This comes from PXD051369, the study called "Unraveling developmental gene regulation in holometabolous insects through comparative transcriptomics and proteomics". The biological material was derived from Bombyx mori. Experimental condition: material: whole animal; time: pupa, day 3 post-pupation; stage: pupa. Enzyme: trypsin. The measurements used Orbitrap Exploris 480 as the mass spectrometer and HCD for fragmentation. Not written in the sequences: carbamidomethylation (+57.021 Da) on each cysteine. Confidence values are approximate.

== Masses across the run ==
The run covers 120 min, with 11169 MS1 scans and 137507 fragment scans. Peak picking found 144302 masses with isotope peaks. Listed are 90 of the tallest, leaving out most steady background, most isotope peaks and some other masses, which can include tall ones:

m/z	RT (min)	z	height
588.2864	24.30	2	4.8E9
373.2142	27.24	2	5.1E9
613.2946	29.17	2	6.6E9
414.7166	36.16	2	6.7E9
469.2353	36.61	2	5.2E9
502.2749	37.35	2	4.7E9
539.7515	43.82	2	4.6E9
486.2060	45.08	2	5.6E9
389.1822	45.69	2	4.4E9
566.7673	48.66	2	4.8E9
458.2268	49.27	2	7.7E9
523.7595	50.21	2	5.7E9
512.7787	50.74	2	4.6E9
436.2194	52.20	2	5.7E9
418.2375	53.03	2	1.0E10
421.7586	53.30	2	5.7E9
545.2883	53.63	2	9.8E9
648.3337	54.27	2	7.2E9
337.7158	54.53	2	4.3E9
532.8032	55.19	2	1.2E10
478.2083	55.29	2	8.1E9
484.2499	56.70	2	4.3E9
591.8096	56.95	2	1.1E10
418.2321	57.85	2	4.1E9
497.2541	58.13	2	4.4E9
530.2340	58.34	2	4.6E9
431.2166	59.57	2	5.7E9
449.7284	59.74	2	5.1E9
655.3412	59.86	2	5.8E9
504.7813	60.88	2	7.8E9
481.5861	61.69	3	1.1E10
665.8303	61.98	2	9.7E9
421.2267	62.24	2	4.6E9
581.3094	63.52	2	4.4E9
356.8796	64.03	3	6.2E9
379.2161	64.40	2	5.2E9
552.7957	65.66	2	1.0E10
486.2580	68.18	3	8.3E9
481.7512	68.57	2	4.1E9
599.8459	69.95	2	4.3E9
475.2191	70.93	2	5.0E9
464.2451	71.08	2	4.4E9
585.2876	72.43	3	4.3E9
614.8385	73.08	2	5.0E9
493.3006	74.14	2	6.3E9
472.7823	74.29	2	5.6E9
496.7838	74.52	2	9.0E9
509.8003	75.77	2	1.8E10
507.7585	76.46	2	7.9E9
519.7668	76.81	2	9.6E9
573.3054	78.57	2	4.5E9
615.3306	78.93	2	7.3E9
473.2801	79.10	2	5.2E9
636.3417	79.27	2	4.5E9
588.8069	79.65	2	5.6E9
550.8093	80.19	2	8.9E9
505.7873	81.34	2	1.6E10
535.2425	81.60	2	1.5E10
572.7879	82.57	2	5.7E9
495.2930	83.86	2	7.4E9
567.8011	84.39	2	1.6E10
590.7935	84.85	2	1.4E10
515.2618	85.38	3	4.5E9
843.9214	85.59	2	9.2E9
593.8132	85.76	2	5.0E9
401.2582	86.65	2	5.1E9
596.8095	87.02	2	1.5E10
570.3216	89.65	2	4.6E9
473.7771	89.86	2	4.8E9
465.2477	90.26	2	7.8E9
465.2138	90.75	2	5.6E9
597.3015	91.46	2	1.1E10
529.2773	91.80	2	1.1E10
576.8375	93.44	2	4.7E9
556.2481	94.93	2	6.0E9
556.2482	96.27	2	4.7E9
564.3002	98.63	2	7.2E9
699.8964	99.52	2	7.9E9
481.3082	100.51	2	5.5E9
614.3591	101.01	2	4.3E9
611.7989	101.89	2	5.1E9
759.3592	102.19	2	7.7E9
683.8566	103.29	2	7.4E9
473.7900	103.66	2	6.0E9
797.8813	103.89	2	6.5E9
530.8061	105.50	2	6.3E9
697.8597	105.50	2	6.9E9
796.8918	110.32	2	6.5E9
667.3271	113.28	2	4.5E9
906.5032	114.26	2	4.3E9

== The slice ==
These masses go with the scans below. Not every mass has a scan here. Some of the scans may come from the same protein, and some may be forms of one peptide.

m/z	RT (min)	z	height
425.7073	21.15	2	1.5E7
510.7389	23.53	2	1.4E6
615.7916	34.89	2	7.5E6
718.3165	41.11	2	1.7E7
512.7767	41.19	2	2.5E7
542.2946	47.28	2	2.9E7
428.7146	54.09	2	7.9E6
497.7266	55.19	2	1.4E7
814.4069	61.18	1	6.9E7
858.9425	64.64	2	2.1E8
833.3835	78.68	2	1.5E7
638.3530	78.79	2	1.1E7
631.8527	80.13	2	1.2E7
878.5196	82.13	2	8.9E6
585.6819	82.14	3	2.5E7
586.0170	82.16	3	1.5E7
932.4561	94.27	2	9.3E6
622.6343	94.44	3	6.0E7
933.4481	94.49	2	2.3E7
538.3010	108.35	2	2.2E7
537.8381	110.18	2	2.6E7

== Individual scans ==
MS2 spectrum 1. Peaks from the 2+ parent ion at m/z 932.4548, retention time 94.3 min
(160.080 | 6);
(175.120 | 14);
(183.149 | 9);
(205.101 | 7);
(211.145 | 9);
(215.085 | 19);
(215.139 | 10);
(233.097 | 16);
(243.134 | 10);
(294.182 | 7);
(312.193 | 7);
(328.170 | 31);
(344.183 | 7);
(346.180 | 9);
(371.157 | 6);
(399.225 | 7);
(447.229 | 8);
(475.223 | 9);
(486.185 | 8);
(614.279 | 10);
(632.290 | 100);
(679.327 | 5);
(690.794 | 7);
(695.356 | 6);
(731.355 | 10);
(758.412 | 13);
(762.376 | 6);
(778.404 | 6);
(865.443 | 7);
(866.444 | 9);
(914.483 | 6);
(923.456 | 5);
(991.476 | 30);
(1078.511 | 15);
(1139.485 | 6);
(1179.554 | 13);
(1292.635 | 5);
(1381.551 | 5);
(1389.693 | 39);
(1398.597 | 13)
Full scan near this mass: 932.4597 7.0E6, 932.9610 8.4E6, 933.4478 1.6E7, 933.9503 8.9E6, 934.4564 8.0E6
Interpretation: MTLEPLTSPYVPGTDDK (confident)
Explained peaks:
183.149 → internal PL-CO
205.101 → a2
211.145 → internal PL
215.085 → b2-H2O
215.139 → internal TL
233.097 → b2
243.134 → internal LE
294.182 → internal PLT-H2O
312.193 → internal PLT
328.170 → b3-H2O
344.183 → internal TLE
346.180 → b3
371.157 → internal PGTD
399.225 → internal PLTS
447.229 → a4
475.223 → b4
486.185 → internal PGTDD
614.279 → y6-H2O
632.290 → y6
695.356 → y13^2
731.355 → y7
923.456 → prec-H2O^2
991.476 → y9
1078.511 → y10
1179.554 → y11
1292.635 → y12
1389.693 → y13

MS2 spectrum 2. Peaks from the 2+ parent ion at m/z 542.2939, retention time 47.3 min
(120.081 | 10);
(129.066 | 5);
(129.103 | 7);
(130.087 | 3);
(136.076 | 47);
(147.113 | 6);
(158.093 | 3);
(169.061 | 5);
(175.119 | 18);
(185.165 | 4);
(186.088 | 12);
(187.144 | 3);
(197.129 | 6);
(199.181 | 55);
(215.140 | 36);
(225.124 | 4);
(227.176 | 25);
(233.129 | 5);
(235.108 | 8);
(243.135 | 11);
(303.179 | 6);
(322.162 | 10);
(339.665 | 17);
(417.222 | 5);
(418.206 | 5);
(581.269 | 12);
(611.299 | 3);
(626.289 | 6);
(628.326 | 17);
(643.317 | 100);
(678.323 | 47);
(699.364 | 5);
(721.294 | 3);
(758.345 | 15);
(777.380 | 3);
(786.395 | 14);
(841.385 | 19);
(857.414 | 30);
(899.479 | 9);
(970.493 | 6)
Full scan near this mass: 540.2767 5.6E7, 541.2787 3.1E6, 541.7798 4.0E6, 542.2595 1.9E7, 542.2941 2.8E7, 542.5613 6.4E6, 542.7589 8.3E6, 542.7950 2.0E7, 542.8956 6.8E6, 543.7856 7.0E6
Interpretation: IIVDPEQNR (confident)
Explained peaks:
158.093 → y1-NH3
175.119 → y1
199.181 → a2
227.176 → b2
322.162 → y5^2
417.222 → y3
626.289 → y5-NH3
643.317 → y5
758.345 → y6
857.414 → y7
970.493 → y8
Probable second peptide in the scan: GQLSAPPQMR, charge 2, m/z 542.78; its peaks: b2 186.088, y5 628.326, y6 699.364, y7 786.395, y8 899.479

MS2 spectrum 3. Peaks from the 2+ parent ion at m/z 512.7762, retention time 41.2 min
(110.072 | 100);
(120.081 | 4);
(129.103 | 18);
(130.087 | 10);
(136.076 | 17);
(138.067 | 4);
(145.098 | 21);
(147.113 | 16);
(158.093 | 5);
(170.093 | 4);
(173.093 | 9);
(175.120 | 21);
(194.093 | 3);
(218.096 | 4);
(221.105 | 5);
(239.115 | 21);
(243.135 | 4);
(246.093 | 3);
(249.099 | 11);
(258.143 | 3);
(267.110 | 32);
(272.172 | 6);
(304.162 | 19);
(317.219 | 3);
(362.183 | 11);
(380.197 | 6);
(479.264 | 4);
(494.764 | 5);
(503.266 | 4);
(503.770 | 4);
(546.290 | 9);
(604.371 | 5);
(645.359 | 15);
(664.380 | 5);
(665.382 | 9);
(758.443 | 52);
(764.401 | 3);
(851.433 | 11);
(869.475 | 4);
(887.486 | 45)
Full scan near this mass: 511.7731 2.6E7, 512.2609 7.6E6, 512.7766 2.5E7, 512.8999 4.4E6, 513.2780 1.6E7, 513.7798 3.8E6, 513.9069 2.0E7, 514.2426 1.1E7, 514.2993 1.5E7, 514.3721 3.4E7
Interpretation: HELVLEER (confident)
Explained peaks:
110.072 → H immonium
158.093 → y1-NH3
175.120 → y1
239.115 → a2
243.135 → internal EL
249.099 → b2-H2O
267.110 → b2
304.162 → y2
362.183 → b3-H2O
380.197 → b3
479.264 → b4
503.770 → prec-H2O^2
546.290 → y4
645.359 → y5
758.443 → y6
869.475 → y7-H2O
887.486 → y7

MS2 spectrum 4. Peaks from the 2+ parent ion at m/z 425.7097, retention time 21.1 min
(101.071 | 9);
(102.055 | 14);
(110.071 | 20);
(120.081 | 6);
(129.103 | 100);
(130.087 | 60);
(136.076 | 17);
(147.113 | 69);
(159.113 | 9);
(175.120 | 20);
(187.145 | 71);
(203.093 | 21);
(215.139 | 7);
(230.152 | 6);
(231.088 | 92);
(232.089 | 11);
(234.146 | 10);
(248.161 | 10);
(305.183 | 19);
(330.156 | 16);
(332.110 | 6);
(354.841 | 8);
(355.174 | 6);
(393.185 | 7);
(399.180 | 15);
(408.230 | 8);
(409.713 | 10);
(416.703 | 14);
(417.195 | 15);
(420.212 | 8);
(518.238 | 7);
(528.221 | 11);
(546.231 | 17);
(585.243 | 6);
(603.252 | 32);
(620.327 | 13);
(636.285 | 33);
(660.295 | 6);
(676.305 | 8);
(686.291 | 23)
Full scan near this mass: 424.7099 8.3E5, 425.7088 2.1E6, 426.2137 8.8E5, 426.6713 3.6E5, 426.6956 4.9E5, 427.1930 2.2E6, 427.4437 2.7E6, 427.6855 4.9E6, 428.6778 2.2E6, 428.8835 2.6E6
Interpretation: RMEEASK (tentative) or TITDDASK (doubtful)
Explained peaks (first sequence):
102.055 → E immonium
129.103 → y1-H2O
130.087 → y1-NH3
147.113 → y1
234.146 → y2
305.183 → y3
399.180 → b3-H2O
416.703 → prec-H2O^2
417.195 → b3
518.238 → a4
528.221 → b4-H2O
546.231 → b4
676.305 → y6-H2O
686.291 → b6-H2O

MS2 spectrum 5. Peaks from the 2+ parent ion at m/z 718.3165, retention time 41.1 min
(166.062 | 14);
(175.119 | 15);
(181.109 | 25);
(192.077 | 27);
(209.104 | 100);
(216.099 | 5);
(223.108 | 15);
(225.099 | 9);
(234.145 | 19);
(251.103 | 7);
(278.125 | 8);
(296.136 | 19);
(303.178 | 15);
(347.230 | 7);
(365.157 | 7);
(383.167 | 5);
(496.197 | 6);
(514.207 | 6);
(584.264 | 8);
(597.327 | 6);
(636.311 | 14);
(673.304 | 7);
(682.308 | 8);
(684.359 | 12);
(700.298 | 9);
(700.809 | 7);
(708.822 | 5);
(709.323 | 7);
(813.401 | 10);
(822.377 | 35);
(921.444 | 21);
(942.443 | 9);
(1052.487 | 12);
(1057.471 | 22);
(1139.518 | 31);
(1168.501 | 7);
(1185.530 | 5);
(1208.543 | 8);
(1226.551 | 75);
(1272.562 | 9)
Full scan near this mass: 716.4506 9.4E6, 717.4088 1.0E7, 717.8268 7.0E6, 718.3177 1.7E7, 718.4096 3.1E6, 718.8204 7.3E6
Interpretation: YSQDEESSYISK (confident)
Explained peaks:
223.108 → a2
234.145 → y2
251.103 → b2
347.230 → y3
584.264 → y10-H2O^2
597.327 → y5
684.359 → y6
813.401 → y7
942.443 → y8
1057.471 → y9
1168.501 → y10-NH3
1185.530 → y10
1272.562 → y11

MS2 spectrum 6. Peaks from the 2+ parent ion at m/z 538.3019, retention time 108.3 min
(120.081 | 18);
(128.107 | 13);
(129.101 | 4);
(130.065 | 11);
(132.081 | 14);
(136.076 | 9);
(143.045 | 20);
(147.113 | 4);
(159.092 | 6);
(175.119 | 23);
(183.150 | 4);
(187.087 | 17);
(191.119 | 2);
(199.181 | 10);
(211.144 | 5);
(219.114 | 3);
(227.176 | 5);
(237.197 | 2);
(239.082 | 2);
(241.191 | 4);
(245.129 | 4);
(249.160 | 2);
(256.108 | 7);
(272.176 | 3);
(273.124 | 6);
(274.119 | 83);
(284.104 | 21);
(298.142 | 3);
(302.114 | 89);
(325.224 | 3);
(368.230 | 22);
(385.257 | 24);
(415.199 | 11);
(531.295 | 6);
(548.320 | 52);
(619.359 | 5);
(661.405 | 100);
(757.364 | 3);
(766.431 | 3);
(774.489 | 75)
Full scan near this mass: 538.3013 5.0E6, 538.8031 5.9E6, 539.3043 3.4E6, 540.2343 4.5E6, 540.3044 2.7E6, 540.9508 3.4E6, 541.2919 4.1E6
Interpretation: DWILYPLR (confident)
Explained peaks:
136.076 → Y immonium
159.092 → W immonium
175.119 → y1
183.150 → internal PL-CO
199.181 → internal IL-CO
211.144 → internal PL
227.176 → internal IL
274.119 → a2
284.104 → b2-H2O
302.114 → b2
368.230 → y3-NH3
385.257 → y3
415.199 → b3
531.295 → y4-NH3
548.320 → y4
661.405 → y5
774.489 → y6

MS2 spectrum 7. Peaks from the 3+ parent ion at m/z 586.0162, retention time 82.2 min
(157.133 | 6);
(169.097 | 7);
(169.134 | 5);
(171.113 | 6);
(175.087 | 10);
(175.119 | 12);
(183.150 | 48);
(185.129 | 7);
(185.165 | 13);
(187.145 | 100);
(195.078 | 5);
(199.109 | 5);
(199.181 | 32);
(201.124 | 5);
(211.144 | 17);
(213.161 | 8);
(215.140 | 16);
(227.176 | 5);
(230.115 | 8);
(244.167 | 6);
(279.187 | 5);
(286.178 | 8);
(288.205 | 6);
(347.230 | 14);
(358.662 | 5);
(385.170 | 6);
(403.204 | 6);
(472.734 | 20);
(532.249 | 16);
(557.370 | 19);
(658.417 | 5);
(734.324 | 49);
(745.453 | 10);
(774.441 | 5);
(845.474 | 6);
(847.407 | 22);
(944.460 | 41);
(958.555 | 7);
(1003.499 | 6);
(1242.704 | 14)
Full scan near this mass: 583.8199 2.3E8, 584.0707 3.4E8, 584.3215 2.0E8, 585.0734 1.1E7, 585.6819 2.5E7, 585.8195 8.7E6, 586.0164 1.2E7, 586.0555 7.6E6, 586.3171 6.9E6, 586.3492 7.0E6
Interpretation: TIAVKPTADLSTPISLK selected as M+1 (fairly confident)
Explained peaks:
187.145 → a2
215.140 → b2
279.187 → y5^2
286.178 → b3
347.230 → y3
557.370 → y5
658.417 → y6
745.453 → y7
1242.704 → y12

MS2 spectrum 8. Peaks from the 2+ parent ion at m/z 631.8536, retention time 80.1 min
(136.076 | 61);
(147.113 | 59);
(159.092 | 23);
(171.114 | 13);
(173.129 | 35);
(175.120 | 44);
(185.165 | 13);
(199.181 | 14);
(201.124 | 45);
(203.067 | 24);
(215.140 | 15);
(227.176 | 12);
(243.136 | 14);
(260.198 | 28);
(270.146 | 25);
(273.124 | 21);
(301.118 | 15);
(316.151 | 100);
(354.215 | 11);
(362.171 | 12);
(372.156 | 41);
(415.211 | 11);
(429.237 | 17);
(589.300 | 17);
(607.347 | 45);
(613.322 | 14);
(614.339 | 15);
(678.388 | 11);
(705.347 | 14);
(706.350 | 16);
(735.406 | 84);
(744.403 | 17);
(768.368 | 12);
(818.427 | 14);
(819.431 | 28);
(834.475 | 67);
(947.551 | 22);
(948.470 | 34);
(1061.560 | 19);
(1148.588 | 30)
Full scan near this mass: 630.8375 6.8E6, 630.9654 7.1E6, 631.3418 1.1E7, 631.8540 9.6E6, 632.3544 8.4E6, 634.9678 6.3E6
Interpretation: SDLLVGAPTYVK (confident)
Explained peaks:
136.076 → Y immonium
147.113 → y1
199.181 → internal LL-CO
203.067 → b2
227.176 → internal LL
270.146 → internal APT
316.151 → b3
362.171 → internal PTY
429.237 → b4
607.347 → y5
678.388 → y6
735.406 → y7
834.475 → y8
947.551 → y9

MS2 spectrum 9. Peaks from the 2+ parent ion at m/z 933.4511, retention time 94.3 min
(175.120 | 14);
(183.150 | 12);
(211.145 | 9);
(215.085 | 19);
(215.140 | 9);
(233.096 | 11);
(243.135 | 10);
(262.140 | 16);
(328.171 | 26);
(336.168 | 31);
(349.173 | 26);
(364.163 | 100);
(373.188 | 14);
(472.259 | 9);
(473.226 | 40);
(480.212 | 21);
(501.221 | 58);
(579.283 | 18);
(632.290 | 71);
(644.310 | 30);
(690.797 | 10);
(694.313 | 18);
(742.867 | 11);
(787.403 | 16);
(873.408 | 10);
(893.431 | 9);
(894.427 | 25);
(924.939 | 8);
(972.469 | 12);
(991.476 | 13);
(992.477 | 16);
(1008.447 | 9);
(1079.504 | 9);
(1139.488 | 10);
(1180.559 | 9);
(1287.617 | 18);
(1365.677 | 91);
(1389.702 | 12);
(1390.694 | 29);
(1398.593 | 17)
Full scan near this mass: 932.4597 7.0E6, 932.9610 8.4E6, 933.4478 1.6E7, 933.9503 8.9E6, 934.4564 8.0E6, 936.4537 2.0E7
Interpretation: MTLEPLTSPYVPGTDDK selected as M+2 (fairly confident)
Explained peaks:
215.085 → b2-H2O
233.096 → b2
262.140 → y2
328.171 → b3-H2O
632.290 → y6
894.427 → y8
991.476 → y9
992.477 → y9 isotope
1389.702 → y13
1390.694 → y13 isotope

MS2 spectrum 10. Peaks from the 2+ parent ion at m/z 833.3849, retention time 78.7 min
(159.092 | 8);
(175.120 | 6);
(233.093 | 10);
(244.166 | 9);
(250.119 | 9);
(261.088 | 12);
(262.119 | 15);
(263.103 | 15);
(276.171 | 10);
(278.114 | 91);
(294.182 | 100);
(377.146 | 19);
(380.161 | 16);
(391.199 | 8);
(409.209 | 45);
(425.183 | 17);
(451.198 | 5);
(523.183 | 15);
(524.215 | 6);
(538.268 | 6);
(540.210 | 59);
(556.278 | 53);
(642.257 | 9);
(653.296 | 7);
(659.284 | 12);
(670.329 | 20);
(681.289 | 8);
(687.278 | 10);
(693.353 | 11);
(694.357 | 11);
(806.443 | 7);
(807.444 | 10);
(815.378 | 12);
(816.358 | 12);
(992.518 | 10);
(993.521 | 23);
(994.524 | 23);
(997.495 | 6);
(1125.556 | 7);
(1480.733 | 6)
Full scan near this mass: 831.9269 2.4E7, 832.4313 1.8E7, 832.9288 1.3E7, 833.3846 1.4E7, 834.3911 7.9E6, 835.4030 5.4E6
Interpretation: unassigned

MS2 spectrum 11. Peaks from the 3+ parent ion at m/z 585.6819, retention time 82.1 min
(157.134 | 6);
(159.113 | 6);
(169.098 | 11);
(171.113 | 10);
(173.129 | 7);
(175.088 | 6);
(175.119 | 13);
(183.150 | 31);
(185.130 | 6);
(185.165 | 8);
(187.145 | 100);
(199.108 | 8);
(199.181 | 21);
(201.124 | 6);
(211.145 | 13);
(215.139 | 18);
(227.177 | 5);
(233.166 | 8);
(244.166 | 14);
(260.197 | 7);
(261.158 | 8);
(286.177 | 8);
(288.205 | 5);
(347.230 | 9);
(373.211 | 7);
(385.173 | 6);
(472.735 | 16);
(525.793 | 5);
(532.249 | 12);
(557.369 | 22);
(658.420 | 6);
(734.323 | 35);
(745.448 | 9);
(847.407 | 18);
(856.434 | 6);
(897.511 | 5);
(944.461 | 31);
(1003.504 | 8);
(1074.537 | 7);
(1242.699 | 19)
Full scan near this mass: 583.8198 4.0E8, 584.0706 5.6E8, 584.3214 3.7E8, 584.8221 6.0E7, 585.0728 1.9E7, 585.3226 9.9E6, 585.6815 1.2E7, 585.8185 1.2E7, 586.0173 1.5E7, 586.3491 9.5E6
Interpretation: TIAVKPTADLSTPISLK (confident)
Explained peaks:
187.145 → a2
215.139 → b2
260.197 → y2
286.177 → b3
347.230 → y3
385.173 → internal PTAD
557.369 → y5
658.420 → y6
745.448 → y7
897.511 → b9
1242.699 → y12

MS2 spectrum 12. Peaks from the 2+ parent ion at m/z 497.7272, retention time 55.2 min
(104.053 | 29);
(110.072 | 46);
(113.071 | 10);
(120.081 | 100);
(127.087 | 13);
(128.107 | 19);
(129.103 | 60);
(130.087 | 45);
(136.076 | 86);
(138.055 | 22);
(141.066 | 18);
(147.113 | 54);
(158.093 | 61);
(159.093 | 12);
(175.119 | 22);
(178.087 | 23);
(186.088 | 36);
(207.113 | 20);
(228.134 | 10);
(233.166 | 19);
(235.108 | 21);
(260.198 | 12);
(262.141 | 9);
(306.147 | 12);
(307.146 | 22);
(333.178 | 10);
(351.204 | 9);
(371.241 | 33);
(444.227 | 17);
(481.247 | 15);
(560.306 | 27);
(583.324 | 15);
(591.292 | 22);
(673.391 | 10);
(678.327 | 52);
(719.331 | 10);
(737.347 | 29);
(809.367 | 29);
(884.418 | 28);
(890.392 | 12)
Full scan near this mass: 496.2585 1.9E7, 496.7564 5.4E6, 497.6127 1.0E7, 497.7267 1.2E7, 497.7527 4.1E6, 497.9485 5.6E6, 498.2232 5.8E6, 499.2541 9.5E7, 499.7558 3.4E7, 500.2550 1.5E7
Interpretation: NAMSDEVTK (leaning)
Explained peaks:
104.053 → M immonium
129.103 → y1-H2O
130.087 → y1-NH3
147.113 → y1
158.093 → a2
186.088 → b2
591.292 → y5
678.327 → y6
809.367 → y7

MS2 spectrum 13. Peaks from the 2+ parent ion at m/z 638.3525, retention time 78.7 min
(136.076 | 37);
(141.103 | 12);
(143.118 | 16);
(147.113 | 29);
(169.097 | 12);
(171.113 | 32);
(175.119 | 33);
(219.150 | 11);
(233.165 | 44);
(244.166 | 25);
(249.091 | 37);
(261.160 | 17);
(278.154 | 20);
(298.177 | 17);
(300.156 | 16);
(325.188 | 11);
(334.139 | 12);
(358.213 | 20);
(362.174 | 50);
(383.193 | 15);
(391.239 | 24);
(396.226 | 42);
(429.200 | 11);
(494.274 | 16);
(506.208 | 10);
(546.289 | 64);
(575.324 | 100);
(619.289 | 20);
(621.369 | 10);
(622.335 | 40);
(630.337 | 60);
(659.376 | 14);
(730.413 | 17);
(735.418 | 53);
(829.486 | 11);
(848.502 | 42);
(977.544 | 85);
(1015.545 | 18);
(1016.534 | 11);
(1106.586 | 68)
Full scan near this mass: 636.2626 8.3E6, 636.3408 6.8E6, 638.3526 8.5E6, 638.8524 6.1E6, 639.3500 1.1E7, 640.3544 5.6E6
Interpretation: IFGEVALPTNSK (confident)
Explained peaks:
147.113 → y1
233.165 → a2
261.160 → b2
546.289 → b5
659.376 → y6
730.413 → b7
829.486 → y8
1015.545 → y10

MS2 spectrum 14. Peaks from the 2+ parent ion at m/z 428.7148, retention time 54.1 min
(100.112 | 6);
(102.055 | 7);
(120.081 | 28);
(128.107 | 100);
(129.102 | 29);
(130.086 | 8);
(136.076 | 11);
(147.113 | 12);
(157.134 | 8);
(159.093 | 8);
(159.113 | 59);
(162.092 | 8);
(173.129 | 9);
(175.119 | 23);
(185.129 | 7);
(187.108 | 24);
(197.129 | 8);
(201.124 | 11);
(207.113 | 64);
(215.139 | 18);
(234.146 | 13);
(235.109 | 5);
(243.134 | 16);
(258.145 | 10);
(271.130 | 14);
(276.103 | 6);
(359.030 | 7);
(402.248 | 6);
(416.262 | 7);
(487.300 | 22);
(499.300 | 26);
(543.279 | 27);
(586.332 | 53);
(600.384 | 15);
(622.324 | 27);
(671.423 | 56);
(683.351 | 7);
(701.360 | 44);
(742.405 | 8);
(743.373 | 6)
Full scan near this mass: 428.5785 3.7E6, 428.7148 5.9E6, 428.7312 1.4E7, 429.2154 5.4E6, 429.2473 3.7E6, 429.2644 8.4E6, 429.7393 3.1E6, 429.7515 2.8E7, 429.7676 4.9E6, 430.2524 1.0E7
Interpretation: SFGMSISK (fairly confident)
Explained peaks:
120.081 → F immonium
129.102 → y1-H2O
130.086 → y1-NH3
147.113 → y1
207.113 → a2
234.146 → y2
235.109 → b2
622.324 → y6

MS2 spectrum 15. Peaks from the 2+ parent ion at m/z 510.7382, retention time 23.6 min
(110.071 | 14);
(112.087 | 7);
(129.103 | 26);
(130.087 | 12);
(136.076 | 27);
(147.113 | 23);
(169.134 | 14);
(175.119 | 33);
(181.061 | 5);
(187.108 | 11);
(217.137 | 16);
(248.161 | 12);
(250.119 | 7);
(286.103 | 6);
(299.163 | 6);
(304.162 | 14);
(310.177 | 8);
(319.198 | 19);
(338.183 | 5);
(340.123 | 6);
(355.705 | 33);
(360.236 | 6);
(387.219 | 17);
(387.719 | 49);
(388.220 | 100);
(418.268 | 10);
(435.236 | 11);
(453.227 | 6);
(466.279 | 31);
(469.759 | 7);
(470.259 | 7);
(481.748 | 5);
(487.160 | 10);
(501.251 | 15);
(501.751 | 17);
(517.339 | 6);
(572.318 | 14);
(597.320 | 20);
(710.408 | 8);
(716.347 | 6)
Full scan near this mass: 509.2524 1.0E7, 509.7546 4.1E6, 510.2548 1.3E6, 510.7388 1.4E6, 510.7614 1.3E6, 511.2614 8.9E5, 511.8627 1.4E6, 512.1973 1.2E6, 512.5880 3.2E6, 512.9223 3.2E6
Interpretation: no confident match

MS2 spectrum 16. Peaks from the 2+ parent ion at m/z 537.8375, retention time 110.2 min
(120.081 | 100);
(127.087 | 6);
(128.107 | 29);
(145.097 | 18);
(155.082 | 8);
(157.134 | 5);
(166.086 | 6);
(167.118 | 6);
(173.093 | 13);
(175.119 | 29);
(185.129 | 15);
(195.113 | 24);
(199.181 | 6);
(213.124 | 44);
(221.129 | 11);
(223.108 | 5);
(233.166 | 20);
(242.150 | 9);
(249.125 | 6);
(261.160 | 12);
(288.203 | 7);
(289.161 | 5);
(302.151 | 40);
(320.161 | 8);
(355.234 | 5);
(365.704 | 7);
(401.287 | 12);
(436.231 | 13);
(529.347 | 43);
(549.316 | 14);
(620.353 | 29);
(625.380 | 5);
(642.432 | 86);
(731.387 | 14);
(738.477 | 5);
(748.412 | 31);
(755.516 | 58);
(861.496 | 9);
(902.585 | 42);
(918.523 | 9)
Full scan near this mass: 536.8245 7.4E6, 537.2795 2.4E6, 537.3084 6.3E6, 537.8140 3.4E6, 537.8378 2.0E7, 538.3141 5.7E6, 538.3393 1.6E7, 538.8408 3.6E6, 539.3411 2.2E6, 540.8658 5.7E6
Interpretation: ATFLLQILR (confident)
Explained peaks:
120.081 → F immonium
145.097 → a2
155.082 → b2-H2O
173.093 → b2
175.119 → y1
221.129 → internal TF-CO
233.166 → internal FL-CO
242.150 → internal LQ
249.125 → internal TF
261.160 → internal FL
288.203 → y2
302.151 → b3-H2O
320.161 → b3
355.234 → internal LLQ
401.287 → y3
529.347 → y4
642.432 → y5
755.516 → y6
902.585 → y7

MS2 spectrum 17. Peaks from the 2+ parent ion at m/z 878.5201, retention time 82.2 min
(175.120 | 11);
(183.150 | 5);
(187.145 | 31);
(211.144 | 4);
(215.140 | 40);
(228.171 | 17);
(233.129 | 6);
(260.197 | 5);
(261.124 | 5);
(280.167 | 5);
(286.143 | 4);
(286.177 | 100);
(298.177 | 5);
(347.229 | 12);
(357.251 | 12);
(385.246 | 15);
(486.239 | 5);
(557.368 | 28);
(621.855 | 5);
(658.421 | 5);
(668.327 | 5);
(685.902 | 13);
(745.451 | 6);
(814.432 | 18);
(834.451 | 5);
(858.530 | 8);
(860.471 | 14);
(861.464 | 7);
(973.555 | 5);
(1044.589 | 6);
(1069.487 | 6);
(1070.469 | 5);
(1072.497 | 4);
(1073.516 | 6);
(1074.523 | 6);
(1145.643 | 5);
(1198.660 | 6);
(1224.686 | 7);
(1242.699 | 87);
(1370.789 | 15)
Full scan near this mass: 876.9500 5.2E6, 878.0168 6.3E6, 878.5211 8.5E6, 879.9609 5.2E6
Interpretation: TIAVKPTADLSTPISLK selected as M+1 (confident)
Explained peaks:
183.150 → internal PI-CO
187.145 → a2
211.144 → internal PI
215.140 → b2
228.171 → internal VK
260.197 → y2
280.167 → internal PIS-H2O
286.177 → b3
298.177 → internal PIS
347.229 → y3
357.251 → a4
385.246 → b4
557.368 → y5
621.855 → y12^2
658.421 → y6
685.902 → y13^2
745.451 → y7
858.530 → y8
973.555 → y9
1044.589 → y10
1145.643 → y11
1198.660 → b12
1224.686 → y12-H2O
1242.699 → y12
1370.789 → y13

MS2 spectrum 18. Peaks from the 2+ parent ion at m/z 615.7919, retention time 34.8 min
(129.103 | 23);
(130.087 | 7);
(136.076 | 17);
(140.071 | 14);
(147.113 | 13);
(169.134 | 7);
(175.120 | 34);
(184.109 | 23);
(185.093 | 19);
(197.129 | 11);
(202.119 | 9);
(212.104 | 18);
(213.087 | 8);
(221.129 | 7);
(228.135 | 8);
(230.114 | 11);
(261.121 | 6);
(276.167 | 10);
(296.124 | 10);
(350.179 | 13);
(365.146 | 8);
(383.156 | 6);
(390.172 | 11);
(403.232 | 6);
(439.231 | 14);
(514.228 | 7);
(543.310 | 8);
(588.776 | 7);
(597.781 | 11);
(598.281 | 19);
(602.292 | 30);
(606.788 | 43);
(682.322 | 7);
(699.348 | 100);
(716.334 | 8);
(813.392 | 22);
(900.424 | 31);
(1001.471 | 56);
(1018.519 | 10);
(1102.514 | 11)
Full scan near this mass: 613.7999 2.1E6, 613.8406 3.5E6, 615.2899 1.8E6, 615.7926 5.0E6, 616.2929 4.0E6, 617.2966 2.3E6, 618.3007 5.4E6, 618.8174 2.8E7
Interpretation: QTTSNPYYTR (confident)
Explained peaks:
136.076 → Y immonium
175.120 → y1
202.119 → a2
212.104 → b2-H2O
213.087 → b2-NH3
230.114 → b2
276.167 → y2
350.179 → y5^2
439.231 → y3
514.228 → b5-H2O
602.292 → y4
606.788 → prec-H2O^2
682.322 → y5-NH3
699.348 → y5
813.392 → y6
900.424 → y7
1001.471 → y8
1102.514 → y9

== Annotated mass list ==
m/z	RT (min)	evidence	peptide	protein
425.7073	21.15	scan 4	RMEEASK (uncertain)	-
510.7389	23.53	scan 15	unknown	-
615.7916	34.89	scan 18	QTTSNPYYTR	Integrin alpha3 (A0A076JQH6)
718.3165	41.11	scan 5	YSQDEESSYISK	Integrin alpha3 (A0A076JQH6)
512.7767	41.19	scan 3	HELVLEER	Integrin alpha3 (A0A076JQH6)
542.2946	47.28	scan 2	IIVDPEQNR	Integrin alpha3 (A0A076JQH6)
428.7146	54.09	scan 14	SFGMSISK	Integrin alpha3 (A0A076JQH6)
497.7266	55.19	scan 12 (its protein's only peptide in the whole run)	NAMSDEVTK (uncertain)	Nuclear respiratory factor 1 NLS/DNA-binding dimerisation domain-containing protein (A0A8R2LVQ3), if the peptide is right (rests on one peptide)
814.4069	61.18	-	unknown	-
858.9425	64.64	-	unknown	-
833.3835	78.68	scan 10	unknown	-
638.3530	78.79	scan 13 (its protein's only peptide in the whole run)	IFGEVALPTNSK	Small ribosomal subunit protein mS33 (Q2F5Y5) (rests on one peptide)
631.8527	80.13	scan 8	SDLLVGAPTYVK	Integrin alpha3 (A0A076JQH6)
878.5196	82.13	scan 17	TIAVKPTADLSTPISLK selected as M+1	Integrin alpha3 (A0A076JQH6)
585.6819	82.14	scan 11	TIAVKPTADLSTPISLK	Integrin alpha3 (A0A076JQH6)
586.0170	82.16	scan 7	TIAVKPTADLSTPISLK selected as M+1	Integrin alpha3 (A0A076JQH6)
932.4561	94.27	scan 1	MTLEPLTSPYVPGTDDK	Integrin alpha3 (A0A076JQH6)
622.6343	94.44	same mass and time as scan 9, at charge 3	MTLEPLTSPYVPGTDDK selected as M+2	Integrin alpha3 (A0A076JQH6)
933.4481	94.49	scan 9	MTLEPLTSPYVPGTDDK selected as M+2	Integrin alpha3 (A0A076JQH6)
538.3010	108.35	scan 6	DWILYPLR	Integrin alpha3 (A0A076JQH6)
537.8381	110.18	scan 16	ATFLLQILR	Integrin alpha3 (A0A076JQH6)

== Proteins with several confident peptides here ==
- Scans 1, 2, 3, 5, 6, 7, 8, 9, 11, 14, 16, 17 and 18: 10 peptides of Integrin alpha3 (101746113, A0A076JQH6). These scans cover residues 157-164, 226-247, 329-340, 439-446, 523-531, 555-579, 602-610 and 624-640 of its 945 residues.